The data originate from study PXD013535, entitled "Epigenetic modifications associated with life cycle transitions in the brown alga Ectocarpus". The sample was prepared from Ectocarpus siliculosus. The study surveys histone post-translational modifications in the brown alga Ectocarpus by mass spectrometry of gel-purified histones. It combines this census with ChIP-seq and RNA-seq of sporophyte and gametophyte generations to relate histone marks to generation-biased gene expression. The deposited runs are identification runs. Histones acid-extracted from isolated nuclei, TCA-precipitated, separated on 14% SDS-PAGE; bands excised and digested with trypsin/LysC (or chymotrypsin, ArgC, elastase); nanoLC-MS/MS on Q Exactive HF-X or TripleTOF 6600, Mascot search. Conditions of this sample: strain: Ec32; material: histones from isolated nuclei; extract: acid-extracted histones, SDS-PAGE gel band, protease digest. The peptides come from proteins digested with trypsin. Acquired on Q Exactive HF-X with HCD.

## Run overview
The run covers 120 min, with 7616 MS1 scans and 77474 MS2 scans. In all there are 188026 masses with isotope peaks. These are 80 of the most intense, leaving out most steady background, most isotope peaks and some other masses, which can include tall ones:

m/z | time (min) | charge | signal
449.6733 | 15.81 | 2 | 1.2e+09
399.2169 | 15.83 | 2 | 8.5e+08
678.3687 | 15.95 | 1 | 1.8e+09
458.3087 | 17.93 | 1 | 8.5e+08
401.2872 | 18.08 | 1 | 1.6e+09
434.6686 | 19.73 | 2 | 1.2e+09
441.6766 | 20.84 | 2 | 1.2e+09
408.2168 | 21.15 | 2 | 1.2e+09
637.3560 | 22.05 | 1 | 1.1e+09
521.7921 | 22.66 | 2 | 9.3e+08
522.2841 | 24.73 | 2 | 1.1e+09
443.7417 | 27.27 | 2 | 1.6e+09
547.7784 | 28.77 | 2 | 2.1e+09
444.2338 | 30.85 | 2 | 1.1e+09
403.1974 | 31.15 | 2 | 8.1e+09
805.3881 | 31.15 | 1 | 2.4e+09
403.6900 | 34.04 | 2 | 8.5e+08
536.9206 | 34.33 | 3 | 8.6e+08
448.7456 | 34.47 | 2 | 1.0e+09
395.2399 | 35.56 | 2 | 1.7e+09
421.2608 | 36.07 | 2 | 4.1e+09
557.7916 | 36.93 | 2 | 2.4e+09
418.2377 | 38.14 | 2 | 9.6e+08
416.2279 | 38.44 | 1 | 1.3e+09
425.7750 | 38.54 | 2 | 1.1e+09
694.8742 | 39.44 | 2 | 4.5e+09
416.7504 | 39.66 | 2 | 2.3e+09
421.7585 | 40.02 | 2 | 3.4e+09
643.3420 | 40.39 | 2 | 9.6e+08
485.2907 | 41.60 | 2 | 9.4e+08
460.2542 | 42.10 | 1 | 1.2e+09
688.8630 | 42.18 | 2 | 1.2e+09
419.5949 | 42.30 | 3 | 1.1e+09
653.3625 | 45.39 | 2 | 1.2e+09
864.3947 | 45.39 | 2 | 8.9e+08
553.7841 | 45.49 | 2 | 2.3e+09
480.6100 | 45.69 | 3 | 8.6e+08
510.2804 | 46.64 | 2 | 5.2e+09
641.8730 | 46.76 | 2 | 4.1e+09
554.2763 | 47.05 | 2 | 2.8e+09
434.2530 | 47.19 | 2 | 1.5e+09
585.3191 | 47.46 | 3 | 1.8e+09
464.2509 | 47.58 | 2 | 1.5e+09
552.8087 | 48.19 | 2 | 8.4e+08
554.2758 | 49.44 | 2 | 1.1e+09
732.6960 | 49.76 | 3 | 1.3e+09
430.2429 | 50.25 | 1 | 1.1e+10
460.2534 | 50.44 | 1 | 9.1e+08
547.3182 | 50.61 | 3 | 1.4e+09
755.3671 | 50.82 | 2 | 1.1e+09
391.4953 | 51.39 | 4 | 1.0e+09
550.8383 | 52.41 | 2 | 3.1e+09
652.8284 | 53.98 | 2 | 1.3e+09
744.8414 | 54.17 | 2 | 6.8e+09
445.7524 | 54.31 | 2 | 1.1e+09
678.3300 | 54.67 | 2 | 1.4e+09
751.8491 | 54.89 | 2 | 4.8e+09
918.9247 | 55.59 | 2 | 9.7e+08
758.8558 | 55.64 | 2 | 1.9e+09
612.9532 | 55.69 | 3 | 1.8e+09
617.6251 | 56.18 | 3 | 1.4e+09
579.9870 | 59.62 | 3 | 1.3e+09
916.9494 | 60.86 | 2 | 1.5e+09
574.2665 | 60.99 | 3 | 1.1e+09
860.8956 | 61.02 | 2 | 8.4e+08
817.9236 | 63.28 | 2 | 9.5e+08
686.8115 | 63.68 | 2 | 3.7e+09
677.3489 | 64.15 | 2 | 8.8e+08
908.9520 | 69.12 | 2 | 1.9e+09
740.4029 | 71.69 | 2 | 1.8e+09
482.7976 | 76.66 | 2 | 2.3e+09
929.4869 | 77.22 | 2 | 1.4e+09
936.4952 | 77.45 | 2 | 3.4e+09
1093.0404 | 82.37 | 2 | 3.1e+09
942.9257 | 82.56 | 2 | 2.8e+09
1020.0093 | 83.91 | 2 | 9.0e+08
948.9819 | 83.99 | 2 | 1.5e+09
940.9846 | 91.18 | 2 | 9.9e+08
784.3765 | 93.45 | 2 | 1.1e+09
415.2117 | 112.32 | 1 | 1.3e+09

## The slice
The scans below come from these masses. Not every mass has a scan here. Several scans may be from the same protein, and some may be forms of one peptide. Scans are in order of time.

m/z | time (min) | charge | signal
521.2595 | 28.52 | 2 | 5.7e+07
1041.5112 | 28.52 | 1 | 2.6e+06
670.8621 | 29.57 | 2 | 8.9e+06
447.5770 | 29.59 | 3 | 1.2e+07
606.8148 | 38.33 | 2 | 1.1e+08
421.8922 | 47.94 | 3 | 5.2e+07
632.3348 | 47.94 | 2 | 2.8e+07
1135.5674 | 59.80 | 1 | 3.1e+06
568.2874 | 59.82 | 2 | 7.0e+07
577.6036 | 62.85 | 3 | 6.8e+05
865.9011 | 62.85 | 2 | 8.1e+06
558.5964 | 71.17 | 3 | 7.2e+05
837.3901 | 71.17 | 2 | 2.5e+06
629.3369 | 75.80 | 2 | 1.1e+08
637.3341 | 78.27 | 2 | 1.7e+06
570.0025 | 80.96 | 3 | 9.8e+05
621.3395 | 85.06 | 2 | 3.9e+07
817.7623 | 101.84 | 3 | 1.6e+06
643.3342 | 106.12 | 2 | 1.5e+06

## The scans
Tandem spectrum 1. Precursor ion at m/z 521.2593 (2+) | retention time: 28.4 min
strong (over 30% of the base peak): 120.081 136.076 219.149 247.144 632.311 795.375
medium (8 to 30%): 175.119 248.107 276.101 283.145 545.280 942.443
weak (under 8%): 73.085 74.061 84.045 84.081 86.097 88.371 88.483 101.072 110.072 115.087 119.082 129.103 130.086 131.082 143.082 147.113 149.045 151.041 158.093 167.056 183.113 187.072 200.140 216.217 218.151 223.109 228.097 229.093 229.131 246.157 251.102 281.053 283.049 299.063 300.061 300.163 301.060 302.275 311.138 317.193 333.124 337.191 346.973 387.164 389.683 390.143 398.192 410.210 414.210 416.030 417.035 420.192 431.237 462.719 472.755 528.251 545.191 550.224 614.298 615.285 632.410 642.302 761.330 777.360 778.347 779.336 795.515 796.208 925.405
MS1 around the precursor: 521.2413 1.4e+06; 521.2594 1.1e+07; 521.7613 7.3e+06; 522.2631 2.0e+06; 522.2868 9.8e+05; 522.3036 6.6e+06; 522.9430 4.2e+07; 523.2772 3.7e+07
Call: VFYSNNAAR 99%
From: Geranylgeranyl diphosphate reductase, chloroplastic (GGR, D7FRX5)
Assignments: {"y1": 175.12, "y2": 246.16, "y3": 317.19, "y4": 431.24, "y5": 545.28, "y6": 632.31, "y7": 795.38, "y7(2+)": 398.19, "y8": 942.44, "b2": 247.14, "b3": 410.21, "y1-NH3": 158.09, "y3-NH3": 300.16, "y4-NH3": 414.21, "y5-NH3": 528.25, "y6-H2O": 614.30, "y6-NH3": 615.29, "y7-H2O": 777.36, "y8-H2O(2+)": 462.72, "b2-H2O": 229.13, "b7-H2O": 778.35, "b7-NH3": 779.34, "a2": 219.15, "int AA-CO": 115.09, "int AA": 143.08, "int YS-CO": 223.11, "int NN": 229.09, "int YS": 251.10, "int FY-CO": 283.15, "int FY": 311.14, "int SNNA": 387.16, "imm. F": 120.08, "imm. Y": 136.08}

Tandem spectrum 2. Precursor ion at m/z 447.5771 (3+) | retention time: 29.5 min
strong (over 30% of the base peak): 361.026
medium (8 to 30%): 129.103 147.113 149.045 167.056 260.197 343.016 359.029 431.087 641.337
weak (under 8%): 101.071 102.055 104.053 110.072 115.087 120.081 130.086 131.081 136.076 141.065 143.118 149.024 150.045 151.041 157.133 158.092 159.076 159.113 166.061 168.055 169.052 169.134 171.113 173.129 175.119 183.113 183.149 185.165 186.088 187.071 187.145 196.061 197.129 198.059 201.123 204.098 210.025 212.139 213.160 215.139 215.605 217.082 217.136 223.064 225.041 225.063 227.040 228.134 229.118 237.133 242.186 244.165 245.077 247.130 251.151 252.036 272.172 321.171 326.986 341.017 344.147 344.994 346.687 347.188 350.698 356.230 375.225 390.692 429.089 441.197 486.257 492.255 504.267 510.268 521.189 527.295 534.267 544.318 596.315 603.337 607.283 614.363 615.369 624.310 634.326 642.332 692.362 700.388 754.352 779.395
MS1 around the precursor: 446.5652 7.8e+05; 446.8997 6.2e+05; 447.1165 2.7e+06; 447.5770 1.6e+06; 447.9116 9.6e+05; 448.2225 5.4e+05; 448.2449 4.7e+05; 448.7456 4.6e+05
Call: KVQGNNPVEDLK 99%
From: Geranylgeranyl diphosphate reductase, chloroplastic (GGR, D7FRX5)
Assignments: {"y1": 147.11, "y2": 260.20, "y3": 375.23, "y4": 504.27, "y5": 603.34, "y6": 700.39, "y6(2+)": 350.70, "b3": 356.23, "b5": 527.30, "b6": 641.34, "b6(2+)": 321.17, "y1-H2O": 129.10, "y1-NH3": 130.09, "y2-H2O": 242.19, "y4-H2O": 486.26, "b5-NH3": 510.27, "b6-NH3": 624.31, "imm. Q": 101.07, "imm. E": 102.06}

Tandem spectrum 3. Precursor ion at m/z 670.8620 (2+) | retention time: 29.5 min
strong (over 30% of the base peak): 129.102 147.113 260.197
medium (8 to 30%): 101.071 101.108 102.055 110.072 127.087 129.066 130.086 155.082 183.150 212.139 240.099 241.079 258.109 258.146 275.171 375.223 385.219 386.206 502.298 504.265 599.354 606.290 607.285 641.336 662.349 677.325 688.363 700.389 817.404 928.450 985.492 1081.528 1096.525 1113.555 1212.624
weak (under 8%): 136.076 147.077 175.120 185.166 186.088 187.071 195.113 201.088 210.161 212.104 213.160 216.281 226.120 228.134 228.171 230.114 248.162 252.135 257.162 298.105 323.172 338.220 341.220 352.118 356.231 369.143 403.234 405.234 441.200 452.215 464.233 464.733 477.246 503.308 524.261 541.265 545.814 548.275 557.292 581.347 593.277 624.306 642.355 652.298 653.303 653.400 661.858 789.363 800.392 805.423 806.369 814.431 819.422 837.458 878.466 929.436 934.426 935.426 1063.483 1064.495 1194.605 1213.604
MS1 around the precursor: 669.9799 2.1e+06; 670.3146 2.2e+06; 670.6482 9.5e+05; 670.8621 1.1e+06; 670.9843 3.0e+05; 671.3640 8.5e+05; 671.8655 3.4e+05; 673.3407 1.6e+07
The same neutral mass as scan 2, in a different charge state and at about the same time. The peaks in common include scan 2's b3, b6, y1, y2, y3, y4 and y6.
Call: KVQGNNPVEDLK 99%
From: Geranylgeranyl diphosphate reductase, chloroplastic (GGR, D7FRX5)
Assignments: {"y1": 147.11, "y2": 260.20, "y3": 375.22, "y4": 504.27, "y6": 700.39, "y7": 814.43, "y9": 985.49, "y10": 1113.56, "y11": 1212.62, "b2": 228.17, "b3": 356.23, "b6": 641.34, "b8": 837.46, "b10": 1081.53, "b10(2+)": 541.27, "b11": 1194.61, "y1-H2O": 129.10, "y1-NH3": 130.09, "y10-NH3": 1096.53, "y10-H2O(2+)": 548.28, "b2-H2O": 210.16, "b3-H2O": 338.22, "b6-NH3": 624.31, "b10-NH3": 1064.50, "a1": 101.11, "precursor-H2O(2+)": 661.86, "precursor-NH3(2+)": 662.35, "int PVED": 441.20, "imm. Q": 101.07, "imm. E": 102.06}
Apparently also in the isolation window: GPPPQEAEQEQEGEVQQK (3+, m/z 669.98): b2 155.08, b3 252.14, y2 275.17, b5 477.25, y4 502.30, b6 606.29, b7 677.33, y6 688.36, b8 806.37, y7 817.40, b9 934.43

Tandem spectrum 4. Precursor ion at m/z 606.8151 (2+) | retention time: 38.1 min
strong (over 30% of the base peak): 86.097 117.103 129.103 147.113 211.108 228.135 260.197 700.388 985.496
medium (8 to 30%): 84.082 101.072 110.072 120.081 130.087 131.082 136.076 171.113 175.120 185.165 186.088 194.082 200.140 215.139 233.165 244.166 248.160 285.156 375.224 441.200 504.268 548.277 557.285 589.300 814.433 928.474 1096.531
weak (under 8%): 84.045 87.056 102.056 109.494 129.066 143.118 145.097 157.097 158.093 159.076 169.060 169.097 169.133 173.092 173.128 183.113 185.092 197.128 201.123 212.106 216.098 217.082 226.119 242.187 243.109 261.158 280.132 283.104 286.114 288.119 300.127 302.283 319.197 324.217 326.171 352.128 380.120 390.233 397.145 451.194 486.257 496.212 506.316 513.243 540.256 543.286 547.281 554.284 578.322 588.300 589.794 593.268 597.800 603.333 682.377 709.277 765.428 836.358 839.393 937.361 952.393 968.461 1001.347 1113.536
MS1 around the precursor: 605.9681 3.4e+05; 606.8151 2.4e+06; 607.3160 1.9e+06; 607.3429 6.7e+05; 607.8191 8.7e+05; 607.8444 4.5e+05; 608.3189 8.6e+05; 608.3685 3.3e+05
Compared with scan 3, this peptide measures about 128.09 Da lighter. The peaks in common include scan 3's y1, y2, y3, y4, y6, y7 and y9. Shifted by that mass: scan 3's b3 to 228.14 (b2 here), b6 to 513.24 (b5 here).
Call: VQGNNPVEDLK 99%
From: Geranylgeranyl diphosphate reductase, chloroplastic (GGR, D7FRX5)
Assignments: {"y1": 147.11, "y2": 260.20, "y3": 375.22, "y4": 504.27, "y5": 603.33, "y6": 700.39, "y7": 814.43, "y8": 928.47, "y9": 985.50, "y10(2+)": 557.29, "b2": 228.14, "b3": 285.16, "b5": 513.24, "y1-H2O": 129.10, "y1-NH3": 130.09, "y2-H2O": 242.19, "y4-H2O": 486.26, "y6-H2O": 682.38, "y9-NH3": 968.46, "y10-NH3": 1096.53, "y10-H2O(2+)": 548.28, "b2-NH3": 211.11, "b5-NH3": 496.21, "b6-NH3": 593.27, "a2": 200.14, "int QG-CO": 158.09, "int PV-CO": 169.13, "int QG": 186.09, "int PV": 197.13, "int GNN": 286.11, "int PVE": 326.17, "int PVED": 441.20, "int PVEDL": 554.28, "imm. E-H2O": 84.05, "imm. K-NH3": 84.08, "imm. L/I": 86.10, "imm. N": 87.06, "imm. Q": 101.07, "imm. E": 102.06}

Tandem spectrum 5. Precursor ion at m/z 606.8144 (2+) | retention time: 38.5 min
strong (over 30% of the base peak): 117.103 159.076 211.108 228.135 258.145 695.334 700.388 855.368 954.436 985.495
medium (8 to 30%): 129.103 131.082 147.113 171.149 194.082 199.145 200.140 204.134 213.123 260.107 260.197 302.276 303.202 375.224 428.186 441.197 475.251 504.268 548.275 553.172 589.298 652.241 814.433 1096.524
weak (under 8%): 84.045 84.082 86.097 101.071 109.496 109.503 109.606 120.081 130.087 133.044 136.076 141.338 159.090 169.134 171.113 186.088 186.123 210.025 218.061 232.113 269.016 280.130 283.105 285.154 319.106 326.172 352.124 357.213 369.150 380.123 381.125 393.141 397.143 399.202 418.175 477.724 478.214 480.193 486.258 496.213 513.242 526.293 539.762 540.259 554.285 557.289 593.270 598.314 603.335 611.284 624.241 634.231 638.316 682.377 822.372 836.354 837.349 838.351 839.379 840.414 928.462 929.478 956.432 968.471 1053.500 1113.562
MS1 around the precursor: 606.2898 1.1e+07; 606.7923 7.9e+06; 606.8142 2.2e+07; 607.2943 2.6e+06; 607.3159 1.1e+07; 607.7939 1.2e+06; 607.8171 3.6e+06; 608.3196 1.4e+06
Same precursor as scan 4 and at about the same time. Recurring here: scan 4's y1, y2, y3, y4, y5, y6, y7 and y9.
Call: VQGNNPVEDLK 99%
From: Geranylgeranyl diphosphate reductase, chloroplastic (GGR, D7FRX5)
Assignments: {"y1": 147.11, "y2": 260.20, "y3": 375.22, "y4": 504.27, "y5": 603.34, "y6": 700.39, "y7": 814.43, "y9": 985.50, "y10": 1113.56, "b2": 228.14, "b3": 285.15, "b4": 399.20, "b5": 513.24, "y1-H2O": 129.10, "y1-NH3": 130.09, "y3-H2O": 357.21, "y4-H2O": 486.26, "y6-H2O": 682.38, "y9-NH3": 968.47, "y10-NH3": 1096.52, "y10-H2O(2+)": 548.28, "b2-NH3": 211.11, "b5-NH3": 496.21, "b6-NH3": 593.27, "a2": 200.14, "int PVE": 326.17, "int PVED": 441.20, "int PVEDL": 554.29, "imm. E-H2O": 84.05, "imm. K-NH3": 84.08, "imm. L/I": 86.10, "imm. Q": 101.07}
Apparently also in the isolation window: SAVVC[+57.0215]GYGDVGK (2+, m/z 606.29): b2 159.08, y2 204.13, b3 258.15, y3 303.20, y5 475.25, y6 638.32, y7 695.33, y8 855.37, y9 954.44, y10 1053.50

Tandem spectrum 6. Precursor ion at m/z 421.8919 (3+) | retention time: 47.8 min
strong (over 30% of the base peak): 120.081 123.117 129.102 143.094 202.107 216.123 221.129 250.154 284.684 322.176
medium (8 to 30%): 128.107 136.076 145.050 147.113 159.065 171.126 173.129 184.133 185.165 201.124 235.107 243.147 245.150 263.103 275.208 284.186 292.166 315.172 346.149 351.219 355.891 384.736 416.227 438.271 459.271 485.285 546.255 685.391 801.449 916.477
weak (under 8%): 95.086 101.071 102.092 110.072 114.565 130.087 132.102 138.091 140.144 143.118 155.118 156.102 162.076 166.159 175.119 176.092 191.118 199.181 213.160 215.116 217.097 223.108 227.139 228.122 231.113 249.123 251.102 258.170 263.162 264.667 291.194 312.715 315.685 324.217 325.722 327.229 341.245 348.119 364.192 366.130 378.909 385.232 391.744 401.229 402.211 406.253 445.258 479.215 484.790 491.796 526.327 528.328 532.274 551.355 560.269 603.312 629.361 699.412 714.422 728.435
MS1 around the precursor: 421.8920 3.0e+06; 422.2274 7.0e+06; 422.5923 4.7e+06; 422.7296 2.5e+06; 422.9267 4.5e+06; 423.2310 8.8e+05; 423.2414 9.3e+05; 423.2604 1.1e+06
Call: VTFDSYLYKK 99%
From: Geranylgeranyl diphosphate reductase, chloroplastic (GGR, D7FRX5)
Assignments: {"y1": 147.11, "y2": 275.21, "y3": 438.27, "y4": 551.36, "y5": 714.42, "y6": 801.45, "y6(2+)": 401.23, "y7": 916.48, "y8(2+)": 532.27, "b2": 201.12, "y1-H2O": 129.10, "y1-NH3": 130.09, "a2": 173.13, "imm. F": 120.08, "imm. Y": 136.08}

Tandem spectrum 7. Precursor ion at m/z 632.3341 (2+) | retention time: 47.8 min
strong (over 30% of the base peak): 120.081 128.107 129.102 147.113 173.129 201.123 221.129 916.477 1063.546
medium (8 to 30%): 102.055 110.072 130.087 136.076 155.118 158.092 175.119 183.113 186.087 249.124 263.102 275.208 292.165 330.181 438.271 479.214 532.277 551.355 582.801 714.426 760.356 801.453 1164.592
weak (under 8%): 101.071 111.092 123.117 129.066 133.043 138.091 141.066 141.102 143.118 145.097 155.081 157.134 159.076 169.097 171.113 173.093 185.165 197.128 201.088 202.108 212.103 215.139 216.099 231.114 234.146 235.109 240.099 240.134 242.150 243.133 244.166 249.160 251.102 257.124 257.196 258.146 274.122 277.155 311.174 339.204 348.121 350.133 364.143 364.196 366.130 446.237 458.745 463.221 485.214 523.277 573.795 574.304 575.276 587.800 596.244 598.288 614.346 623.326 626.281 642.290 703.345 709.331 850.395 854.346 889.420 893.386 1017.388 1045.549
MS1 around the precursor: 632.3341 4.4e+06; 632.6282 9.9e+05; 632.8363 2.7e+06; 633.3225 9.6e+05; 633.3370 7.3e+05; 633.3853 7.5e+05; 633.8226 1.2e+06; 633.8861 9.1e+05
Same neutral mass as scan 6, at another charge and at about the same time. Shared peaks include scan 6's y1, y2, y3, y4, y5, y6, y7 and y8(2+).
Call: VTFDSYLYKK 99%
From: Geranylgeranyl diphosphate reductase, chloroplastic (GGR, D7FRX5)
Assignments: {"y1": 147.11, "y2": 275.21, "y3": 438.27, "y4": 551.36, "y5": 714.43, "y6": 801.45, "y7": 916.48, "y7(2+)": 458.75, "y8": 1063.55, "y8(2+)": 532.28, "y9": 1164.59, "y9(2+)": 582.80, "b2": 201.12, "b4": 463.22, "y1-H2O": 129.10, "y1-NH3": 130.09, "y2-H2O": 257.20, "y8-H2O(2+)": 523.28, "y9-H2O(2+)": 573.80, "b2-H2O": 183.11, "b3-H2O": 330.18, "a2": 173.13, "precursor-H2O(2+)": 623.33, "int TF-CO": 221.13, "int TF-H2O": 231.11, "int FD-CO": 235.11, "int TF": 249.12, "int YL-CO": 249.16, "int SY": 251.10, "int FD": 263.10, "int YL": 277.16, "int YK": 292.17, "int DSY-H2O": 348.12, "int FDS": 350.13, "int DSY": 366.13, "int DSYL": 479.21, "imm. F": 120.08, "imm. Y": 136.08}

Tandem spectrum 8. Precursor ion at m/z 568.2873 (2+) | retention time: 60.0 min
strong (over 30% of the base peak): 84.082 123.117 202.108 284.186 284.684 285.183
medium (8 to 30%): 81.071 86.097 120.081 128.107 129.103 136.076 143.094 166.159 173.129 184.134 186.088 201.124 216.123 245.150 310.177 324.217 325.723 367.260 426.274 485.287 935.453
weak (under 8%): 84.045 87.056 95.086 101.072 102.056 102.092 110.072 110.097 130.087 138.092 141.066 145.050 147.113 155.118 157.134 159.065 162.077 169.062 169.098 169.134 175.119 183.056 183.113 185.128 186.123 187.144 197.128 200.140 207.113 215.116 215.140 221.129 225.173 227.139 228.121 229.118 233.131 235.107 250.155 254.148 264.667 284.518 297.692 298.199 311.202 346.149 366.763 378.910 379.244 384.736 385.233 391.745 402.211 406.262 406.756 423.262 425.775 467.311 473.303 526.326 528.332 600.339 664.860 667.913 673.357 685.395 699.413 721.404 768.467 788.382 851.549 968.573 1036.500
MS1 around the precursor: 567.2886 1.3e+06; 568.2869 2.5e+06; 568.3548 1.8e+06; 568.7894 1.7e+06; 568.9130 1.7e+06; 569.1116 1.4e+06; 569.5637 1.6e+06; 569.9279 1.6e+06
Relative to scan 7, the neutral mass is about 128.09 Da lighter. Recurring here: that scan's b2 and y1. Moved by the same mass: scan 7's y3 to 310.18 (y2 here), y4 to 423.26 (y3 here), y6 to 673.36 (y5 here), y7 to 788.38 (y6 here), y8 to 935.45 (y7 here).
Call: VTFDSYLYK 99%
From: Geranylgeranyl diphosphate reductase, chloroplastic (GGR, D7FRX5)
Assignments: {"y1": 147.11, "y2": 310.18, "y3": 423.26, "y5": 673.36, "y6": 788.38, "y7": 935.45, "y8": 1036.50, "b2": 201.12, "y1-H2O": 129.10, "y1-NH3": 130.09, "b2-H2O": 183.11, "a2": 173.13, "imm. K-NH3": 84.08, "imm. L/I": 86.10, "imm. F": 120.08, "imm. Y": 136.08}

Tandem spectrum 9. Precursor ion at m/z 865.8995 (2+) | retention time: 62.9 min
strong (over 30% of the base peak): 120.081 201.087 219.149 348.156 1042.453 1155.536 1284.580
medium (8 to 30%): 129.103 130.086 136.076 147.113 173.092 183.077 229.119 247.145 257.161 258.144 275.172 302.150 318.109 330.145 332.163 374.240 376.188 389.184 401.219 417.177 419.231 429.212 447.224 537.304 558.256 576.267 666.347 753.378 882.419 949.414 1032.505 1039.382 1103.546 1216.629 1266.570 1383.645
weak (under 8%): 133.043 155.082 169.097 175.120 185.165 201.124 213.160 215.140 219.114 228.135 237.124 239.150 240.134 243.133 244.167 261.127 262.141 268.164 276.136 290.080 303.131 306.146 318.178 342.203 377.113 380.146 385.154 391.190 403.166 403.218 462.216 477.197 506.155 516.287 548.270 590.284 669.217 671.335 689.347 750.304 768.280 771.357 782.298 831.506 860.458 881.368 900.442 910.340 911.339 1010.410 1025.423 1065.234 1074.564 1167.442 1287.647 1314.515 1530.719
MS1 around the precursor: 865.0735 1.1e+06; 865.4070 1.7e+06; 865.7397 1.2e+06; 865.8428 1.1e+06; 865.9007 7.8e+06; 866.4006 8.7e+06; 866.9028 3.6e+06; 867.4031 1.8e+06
Call: EAFVELC[+57.0215]ESEYVQK 99%
From: Geranylgeranyl diphosphate reductase, chloroplastic (GGR, D7FRX5)
Assignments: {"y1": 147.11, "y2": 275.17, "y3": 374.24, "y4": 537.30, "y5": 666.35, "y6": 753.38, "y7": 882.42, "y8": 1042.45, "y9": 1155.54, "y10": 1284.58, "y11": 1383.65, "y12": 1530.72, "b2": 201.09, "b3": 348.16, "b4": 447.22, "b5": 576.27, "b6": 689.35, "y1-H2O": 129.10, "y1-NH3": 130.09, "y2-H2O": 257.16, "y2-NH3": 258.14, "y8-NH3": 1025.42, "y10-H2O": 1266.57, "b2-H2O": 183.08, "b3-H2O": 330.15, "b4-H2O": 429.21, "b5-H2O": 558.26, "b6-H2O": 671.34, "a2": 173.09, "a4": 419.23, "a5": 548.27, "int VE-CO": 201.12, "int EL-CO": 215.14, "int AF": 219.11, "int FV-CO": 219.15, "int VQ": 228.14, "int VE": 229.12, "int EL": 243.13, "int FV": 247.15, "int C[+57.0215]E": 290.08, "int VEL": 342.20, "int FVE": 376.19, "int C[+57.0215]ES": 377.11, "int SEY": 380.15, "int ELC[+57.0215]-H2O": 385.15, "int ELC[+57.0215]": 403.17, "int C[+57.0215]ESE": 506.16, "imm. F": 120.08, "imm. C(cam)": 133.04, "imm. Y": 136.08}

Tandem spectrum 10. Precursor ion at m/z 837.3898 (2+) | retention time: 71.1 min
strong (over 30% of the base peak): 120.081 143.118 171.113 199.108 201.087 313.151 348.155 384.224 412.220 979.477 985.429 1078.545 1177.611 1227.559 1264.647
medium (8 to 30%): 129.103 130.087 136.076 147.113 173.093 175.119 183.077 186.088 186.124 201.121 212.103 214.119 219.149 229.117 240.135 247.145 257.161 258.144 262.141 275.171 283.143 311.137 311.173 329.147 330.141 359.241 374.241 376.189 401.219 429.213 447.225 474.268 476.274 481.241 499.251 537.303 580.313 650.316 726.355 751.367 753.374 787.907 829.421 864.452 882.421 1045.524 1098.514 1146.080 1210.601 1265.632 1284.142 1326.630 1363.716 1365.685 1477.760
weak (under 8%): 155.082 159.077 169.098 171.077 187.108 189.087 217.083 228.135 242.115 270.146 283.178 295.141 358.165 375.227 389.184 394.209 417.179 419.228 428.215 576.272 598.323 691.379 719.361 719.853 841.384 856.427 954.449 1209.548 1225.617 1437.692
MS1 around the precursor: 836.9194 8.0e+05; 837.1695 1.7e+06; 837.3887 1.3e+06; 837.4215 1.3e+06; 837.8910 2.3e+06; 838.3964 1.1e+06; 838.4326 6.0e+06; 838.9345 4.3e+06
Relative to scan 9, this peptide measures about 57.02 Da lighter. Recurring here: that scan's b4, b5, y1, y2, y3, y4, y6 and y7. Moved by the same mass: that scan's y8 to 985.43, y9 to 1098.51, y10 to 1227.56, y11 to 1326.63.
Call: EAFVELCESEYVQK 99%
From: Geranylgeranyl diphosphate reductase, chloroplastic (GGR, D7FRX5)
Assignments: {"y1": 147.11, "y2": 275.17, "y3": 374.24, "y4": 537.30, "y6": 753.37, "y7": 882.42, "y8": 985.43, "y9": 1098.51, "y10": 1227.56, "y11": 1326.63, "b2": 201.09, "b3": 348.16, "b4": 447.23, "b5": 576.27, "y1-H2O": 129.10, "y1-NH3": 130.09, "y2-H2O": 257.16, "y2-NH3": 258.14, "y10-H2O": 1209.55, "b2-H2O": 183.08, "b3-H2O": 330.14, "b4-H2O": 429.21, "a2": 173.09, "a4": 419.23, "int FVE": 376.19, "imm. F": 120.08, "imm. Y": 136.08}

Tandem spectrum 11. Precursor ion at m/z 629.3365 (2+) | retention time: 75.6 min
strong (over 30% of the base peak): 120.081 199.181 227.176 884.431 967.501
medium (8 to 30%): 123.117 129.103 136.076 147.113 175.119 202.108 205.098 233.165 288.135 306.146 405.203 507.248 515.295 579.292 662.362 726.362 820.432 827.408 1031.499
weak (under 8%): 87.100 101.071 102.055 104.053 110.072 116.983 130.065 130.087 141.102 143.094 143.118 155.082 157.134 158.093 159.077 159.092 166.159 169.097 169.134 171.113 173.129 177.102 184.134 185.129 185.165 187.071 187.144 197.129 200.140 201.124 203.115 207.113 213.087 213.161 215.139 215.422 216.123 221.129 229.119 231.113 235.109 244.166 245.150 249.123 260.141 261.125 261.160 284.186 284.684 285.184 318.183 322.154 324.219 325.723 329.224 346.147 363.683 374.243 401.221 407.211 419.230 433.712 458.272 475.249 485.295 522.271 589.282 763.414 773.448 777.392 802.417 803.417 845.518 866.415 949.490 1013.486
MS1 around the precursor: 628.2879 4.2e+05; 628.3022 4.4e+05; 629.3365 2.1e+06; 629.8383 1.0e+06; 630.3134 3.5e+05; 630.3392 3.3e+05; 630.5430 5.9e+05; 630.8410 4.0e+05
Call: LLFGTFGSLM[+15.9949]R 99%
From: Geranylgeranyl diphosphate reductase, chloroplastic (GGR, D7FRX5)
Assignments: {"y1": 175.12, "y2": 322.15, "y4": 522.27, "y5": 579.29, "y6": 726.36, "y6(2+)": 363.68, "y7": 827.41, "y8": 884.43, "y9": 1031.50, "b2": 227.18, "b3": 374.24, "y1-NH3": 158.09, "y4-CH4SO": 458.27, "y5-CH4SO": 515.30, "y6-CH4SO": 662.36, "y7-CH4SO": 763.41, "y7-H2O(2+)": 405.20, "y8-CH4SO": 820.43, "y8-H2O": 866.42, "y8-H2O(2+)": 433.71, "y9-CH4SO": 967.50, "y9-H2O": 1013.49, "y9-H2O(2+)": 507.25, "a2": 199.18, "int GT": 159.08, "int SL-CO": 173.13, "int FG-CO": 177.10, "int SL": 201.12, "int FG": 205.10, "int TF-CO": 221.13, "int TF-H2O": 231.11, "int LF-CO": 233.17, "int TF": 249.12, "int LM[+15.9949]": 261.13, "int LF": 261.16, "int FGT-H2O": 288.14, "int FGT": 306.15, "int LFG": 318.18, "int LFGT": 419.23, "imm. M": 104.05, "imm. F": 120.08}

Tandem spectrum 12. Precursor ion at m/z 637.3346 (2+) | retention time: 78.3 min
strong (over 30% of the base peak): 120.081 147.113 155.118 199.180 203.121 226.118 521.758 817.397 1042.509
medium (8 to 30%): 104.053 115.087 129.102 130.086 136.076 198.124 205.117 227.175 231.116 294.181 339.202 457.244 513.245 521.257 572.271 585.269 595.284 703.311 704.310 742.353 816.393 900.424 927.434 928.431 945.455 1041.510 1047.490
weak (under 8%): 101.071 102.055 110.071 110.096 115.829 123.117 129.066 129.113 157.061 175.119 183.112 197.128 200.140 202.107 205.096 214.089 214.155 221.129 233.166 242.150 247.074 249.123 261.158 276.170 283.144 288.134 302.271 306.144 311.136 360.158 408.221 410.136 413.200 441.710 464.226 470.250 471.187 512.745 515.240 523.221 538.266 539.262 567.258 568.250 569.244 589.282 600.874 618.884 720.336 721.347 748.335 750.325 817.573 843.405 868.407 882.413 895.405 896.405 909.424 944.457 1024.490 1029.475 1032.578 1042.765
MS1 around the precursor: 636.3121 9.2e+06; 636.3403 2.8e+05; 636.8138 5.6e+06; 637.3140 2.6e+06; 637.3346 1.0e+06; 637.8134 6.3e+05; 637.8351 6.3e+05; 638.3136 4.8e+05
Relative to scan 11, this peptide measures about 16.00 Da heavier. Recurring here: scan 11's b2 and y1. Shifted by that mass: scan 11's y4 to 538.27, y5 to 595.28, y6 to 742.35, y7 to 843.41, y8 to 900.42.
Call: LLFGTFGSLM[+31.9898]R 75%
From: Geranylgeranyl diphosphate reductase, chloroplastic (GGR, D7FRX5), if the peptide is right
Assignments: {"y1": 175.12, "y4": 538.27, "y5": 595.28, "y6": 742.35, "y7": 843.41, "y8": 900.42, "y9": 1047.49, "b2": 227.18, "y7-H2O(2+)": 413.20, "y8-H2O": 882.41, "y8-H2O(2+)": 441.71, "y9-H2O": 1029.48, "y9-H2O(2+)": 515.24, "y10-NH3(2+)": 572.27, "a2": 199.18, "imm. M": 104.05, "imm. F": 120.08, "imm. R": 129.11}

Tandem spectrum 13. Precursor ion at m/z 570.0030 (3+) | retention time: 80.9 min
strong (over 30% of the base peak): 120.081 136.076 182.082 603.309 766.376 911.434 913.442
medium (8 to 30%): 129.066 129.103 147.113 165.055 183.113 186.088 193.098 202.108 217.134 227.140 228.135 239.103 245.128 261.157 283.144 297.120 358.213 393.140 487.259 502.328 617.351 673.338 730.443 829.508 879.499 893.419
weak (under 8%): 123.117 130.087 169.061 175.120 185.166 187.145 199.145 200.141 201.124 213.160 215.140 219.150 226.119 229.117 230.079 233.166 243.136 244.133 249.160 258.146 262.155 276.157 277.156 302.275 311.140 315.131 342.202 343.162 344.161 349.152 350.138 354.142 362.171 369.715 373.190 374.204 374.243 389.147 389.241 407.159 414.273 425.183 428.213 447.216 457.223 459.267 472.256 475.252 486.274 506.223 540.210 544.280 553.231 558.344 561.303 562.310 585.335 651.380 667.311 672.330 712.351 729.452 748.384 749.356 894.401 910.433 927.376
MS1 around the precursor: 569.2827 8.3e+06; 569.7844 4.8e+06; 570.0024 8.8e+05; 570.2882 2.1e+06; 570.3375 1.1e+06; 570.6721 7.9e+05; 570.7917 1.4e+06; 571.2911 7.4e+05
Call: LYKPTYLVLDILQ[+0.9840]K 98%
From: Geranylgeranyl diphosphate reductase, chloroplastic (GGR, D7FRX5)
Assignments: {"y1": 147.11, "y2": 276.16, "y3": 389.24, "y4": 502.33, "y5": 617.35, "y6": 730.44, "y7": 829.51, "b2": 277.16, "b7": 879.50, "y1-H2O": 129.10, "y1-NH3": 130.09, "y2-H2O": 258.15, "b5-H2O": 585.34, "b11-H2O(2+)": 651.38, "a2": 249.16, "imm. Y": 136.08}

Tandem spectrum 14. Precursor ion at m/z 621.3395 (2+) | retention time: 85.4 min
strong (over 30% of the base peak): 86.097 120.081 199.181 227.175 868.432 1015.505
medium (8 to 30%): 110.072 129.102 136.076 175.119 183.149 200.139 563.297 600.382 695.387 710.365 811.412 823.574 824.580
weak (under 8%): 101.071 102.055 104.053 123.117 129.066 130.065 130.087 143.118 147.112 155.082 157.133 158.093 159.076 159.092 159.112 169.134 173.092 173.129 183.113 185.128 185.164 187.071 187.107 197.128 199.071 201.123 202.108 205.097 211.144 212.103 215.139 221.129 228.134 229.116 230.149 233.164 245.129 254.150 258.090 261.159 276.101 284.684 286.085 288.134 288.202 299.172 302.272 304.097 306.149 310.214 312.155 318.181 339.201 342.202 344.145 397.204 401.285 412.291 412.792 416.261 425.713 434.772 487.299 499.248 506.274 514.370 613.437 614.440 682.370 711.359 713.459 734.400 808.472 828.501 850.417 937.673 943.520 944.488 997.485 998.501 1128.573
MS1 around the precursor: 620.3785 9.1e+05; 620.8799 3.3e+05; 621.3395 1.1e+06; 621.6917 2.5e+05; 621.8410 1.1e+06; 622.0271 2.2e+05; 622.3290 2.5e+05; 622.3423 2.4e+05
Against scan 11, the neutral mass is about 15.99 Da lighter. The peaks in common include scan 11's b2 and y1. Moved by the same mass: scan 11's y4 to 506.27, y5 to 563.30, y6 to 710.37, y7 to 811.41, y8 to 868.43.
Call: LLFGTFGSLMR 99%
From: Geranylgeranyl diphosphate reductase, chloroplastic (GGR, D7FRX5)
Assignments: {"y1": 175.12, "y4": 506.27, "y5": 563.30, "y6": 710.37, "y7": 811.41, "y8": 868.43, "y9": 1015.51, "b2": 227.18, "y1-NH3": 158.09, "y7-H2O(2+)": 397.20, "y8-H2O": 850.42, "y8-H2O(2+)": 425.71, "y9-H2O": 997.49, "y9-H2O(2+)": 499.25, "a2": 199.18, "int GT": 159.08, "int SL-CO": 173.13, "int SL-H2O": 183.11, "int SL": 201.12, "int FG": 205.10, "int LF-CO": 233.16, "int LF": 261.16, "int LFG": 318.18, "imm. L/I": 86.10, "imm. M": 104.05, "imm. F": 120.08}

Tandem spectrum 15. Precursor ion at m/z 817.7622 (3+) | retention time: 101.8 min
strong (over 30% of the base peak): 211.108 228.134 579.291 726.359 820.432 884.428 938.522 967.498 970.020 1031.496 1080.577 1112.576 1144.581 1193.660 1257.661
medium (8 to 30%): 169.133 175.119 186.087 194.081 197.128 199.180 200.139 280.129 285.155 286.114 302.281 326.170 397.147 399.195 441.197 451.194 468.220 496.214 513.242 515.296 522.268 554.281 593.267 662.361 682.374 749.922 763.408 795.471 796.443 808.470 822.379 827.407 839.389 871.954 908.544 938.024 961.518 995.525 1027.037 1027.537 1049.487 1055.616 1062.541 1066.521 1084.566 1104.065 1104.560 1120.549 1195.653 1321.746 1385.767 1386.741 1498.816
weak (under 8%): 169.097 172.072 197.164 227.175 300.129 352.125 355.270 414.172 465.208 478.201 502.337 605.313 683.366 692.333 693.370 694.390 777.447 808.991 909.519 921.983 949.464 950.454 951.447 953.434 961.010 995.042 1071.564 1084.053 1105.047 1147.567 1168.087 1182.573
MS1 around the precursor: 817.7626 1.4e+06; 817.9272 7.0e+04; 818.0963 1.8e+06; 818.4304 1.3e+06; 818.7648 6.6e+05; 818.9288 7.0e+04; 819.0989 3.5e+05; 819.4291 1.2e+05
Relative to scan 11, this peptide measures about 1193.61 Da heavier. Shared peaks include scan 11's y1, y4, y5, y6, y7, y8 and y9.
Call: VQGNNPVEDLKLLFGTFGSLM[+15.9949]R 99%
From: Geranylgeranyl diphosphate reductase, chloroplastic (GGR, D7FRX5)
Assignments: {"y1": 175.12, "y4": 522.27, "y5": 579.29, "y6": 726.36, "y7": 827.41, "y8": 884.43, "y9": 1031.50, "y10": 1144.58, "y11": 1257.66, "y12": 1385.77, "y13(2+)": 749.92, "y15(2+)": 871.95, "y17(2+)": 970.02, "y18(2+)": 1027.04, "y19(2+)": 1084.05, "y20(2+)": 1112.58, "b2": 228.13, "b3": 285.16, "b4": 399.20, "b5": 513.24, "b9": 953.43, "b10": 1066.52, "y5-CH4SO": 515.30, "y6-CH4SO": 662.36, "y7-CH4SO": 763.41, "y8-CH4SO": 820.43, "y9-CH4SO": 967.50, "y10-CH4SO": 1080.58, "y11-CH4SO": 1193.66, "y17-CH4SO(2+)": 938.02, "y17-H2O(2+)": 961.01, "y17-NH3(2+)": 961.52, "y18-CH4SO(2+)": 995.04, "y20-NH3(2+)": 1104.07, "y21-NH3(2+)": 1168.09, "b2-NH3": 211.11, "b5-NH3": 496.21, "b6-NH3": 593.27, "b7-NH3": 692.33, "b10-NH3": 1049.49, "a2": 200.14, "int PV-CO": 169.13, "int GN": 172.07, "int QG": 186.09, "int PV": 197.13, "int LL-CO": 199.18, "int LL": 227.18, "int GNN": 286.11, "int QGN": 300.13, "int PVE": 326.17, "int LKL": 355.27, "int QGNN": 414.17, "int PVED": 441.20, "int KLLF": 502.34, "int PVEDL": 554.28, "int PVEDLK": 682.37, "y17-CH4SO(2+) 13C": 938.52, "y18(2+) 13C": 1027.54, "y20-NH3(2+) 13C": 1104.56}

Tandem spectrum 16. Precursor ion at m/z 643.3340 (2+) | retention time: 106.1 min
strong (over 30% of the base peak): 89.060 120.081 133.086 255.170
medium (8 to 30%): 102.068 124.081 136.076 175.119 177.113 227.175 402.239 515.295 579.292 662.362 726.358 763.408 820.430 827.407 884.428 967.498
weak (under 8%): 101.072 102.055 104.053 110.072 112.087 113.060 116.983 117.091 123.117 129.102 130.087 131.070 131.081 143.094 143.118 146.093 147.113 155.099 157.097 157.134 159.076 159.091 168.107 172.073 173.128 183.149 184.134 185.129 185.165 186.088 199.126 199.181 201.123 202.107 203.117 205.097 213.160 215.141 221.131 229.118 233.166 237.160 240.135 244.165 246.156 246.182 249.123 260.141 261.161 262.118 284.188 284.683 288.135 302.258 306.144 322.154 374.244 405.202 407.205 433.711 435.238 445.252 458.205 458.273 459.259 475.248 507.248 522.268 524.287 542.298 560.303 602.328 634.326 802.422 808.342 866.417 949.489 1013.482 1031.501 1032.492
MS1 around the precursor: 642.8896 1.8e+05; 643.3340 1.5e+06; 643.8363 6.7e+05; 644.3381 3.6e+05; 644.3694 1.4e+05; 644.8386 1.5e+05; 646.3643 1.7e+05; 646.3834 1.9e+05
Relative to scan 11, this peptide measures about 27.99 Da heavier. Shared peaks include that scan's y1, y2, y4, y5, y6, y7, y8 and y9. Moved by the same mass: scan 11's b2 to 255.17, b3 to 402.24.
Call: [+27.9949]-LLFGTFGSLM[+15.9949]R 90%
From: Geranylgeranyl diphosphate reductase, chloroplastic (GGR, D7FRX5)
Assignments: {"y1": 175.12, "y2": 322.15, "y3": 435.24, "y4": 522.27, "y5": 579.29, "y6": 726.36, "y7": 827.41, "y8": 884.43, "y9": 1031.50, "b2": 255.17, "b3": 402.24, "b4": 459.26, "b5": 560.30, "y4-CH4SO": 458.27, "y5-CH4SO": 515.30, "y6-CH4SO": 662.36, "y7-CH4SO": 763.41, "y7-H2O(2+)": 405.20, "y8-CH4SO": 820.43, "y8-H2O": 866.42, "y8-H2O(2+)": 433.71, "y9-CH4SO": 967.50, "y9-H2O": 1013.48, "y9-H2O(2+)": 507.25, "b2-H2O": 237.16, "b5-H2O": 542.30, "a2": 227.18, "a3": 374.24, "precursor-H2O(2+)": 634.33, "int GT-CO": 131.08, "int GT": 159.08, "int SL-CO": 173.13, "int SL": 201.12, "int FG": 205.10, "int LF-CO": 233.17, "int TF": 249.12, "int LF": 261.16, "int FGT-H2O": 288.14, "int FGT": 306.14, "imm. M": 104.05, "imm. R-NH3": 112.09, "imm. F": 120.08}

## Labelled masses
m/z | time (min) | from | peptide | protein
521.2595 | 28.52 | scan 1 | VFYSNNAAR | GGR
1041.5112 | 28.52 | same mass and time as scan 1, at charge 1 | VFYSNNAAR | GGR
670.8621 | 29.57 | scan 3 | KVQGNNPVEDLK | GGR
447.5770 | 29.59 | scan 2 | KVQGNNPVEDLK | GGR
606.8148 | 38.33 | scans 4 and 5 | VQGNNPVEDLK | GGR
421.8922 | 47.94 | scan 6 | VTFDSYLYKK | GGR
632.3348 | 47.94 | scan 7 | VTFDSYLYKK | GGR
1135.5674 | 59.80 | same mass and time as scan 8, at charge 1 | VTFDSYLYK | GGR
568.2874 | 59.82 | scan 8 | VTFDSYLYK | GGR
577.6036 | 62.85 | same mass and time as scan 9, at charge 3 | EAFVELC[+57.0215]ESEYVQK | GGR
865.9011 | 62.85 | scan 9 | EAFVELC[+57.0215]ESEYVQK | GGR
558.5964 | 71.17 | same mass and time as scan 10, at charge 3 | EAFVELCESEYVQK | GGR
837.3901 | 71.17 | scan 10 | EAFVELCESEYVQK | GGR
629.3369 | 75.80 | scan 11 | LLFGTFGSLM[+15.9949]R | GGR
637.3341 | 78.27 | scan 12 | LLFGTFGSLM[+31.9898]R (uncertain) | GGR, if the peptide is right
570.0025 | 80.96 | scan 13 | LYKPTYLVLDILQ[+0.9840]K | GGR
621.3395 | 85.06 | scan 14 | LLFGTFGSLMR | GGR
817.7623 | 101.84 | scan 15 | VQGNNPVEDLKLLFGTFGSLM[+15.9949]R | GGR
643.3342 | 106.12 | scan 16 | [+27.9949]-LLFGTFGSLM[+15.9949]R | GGR

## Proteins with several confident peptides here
- Scans 1, 2, 3, 4, 5, 6, 7, 8, 9, 10, 11, 13, 14, 15 and 16: 9 peptides of Geranylgeranyl diphosphate reductase, chloroplastic (GGR, D7FRX5). These scans cover residues 385-453 of its 474 residues. Scan 12 may belong here too.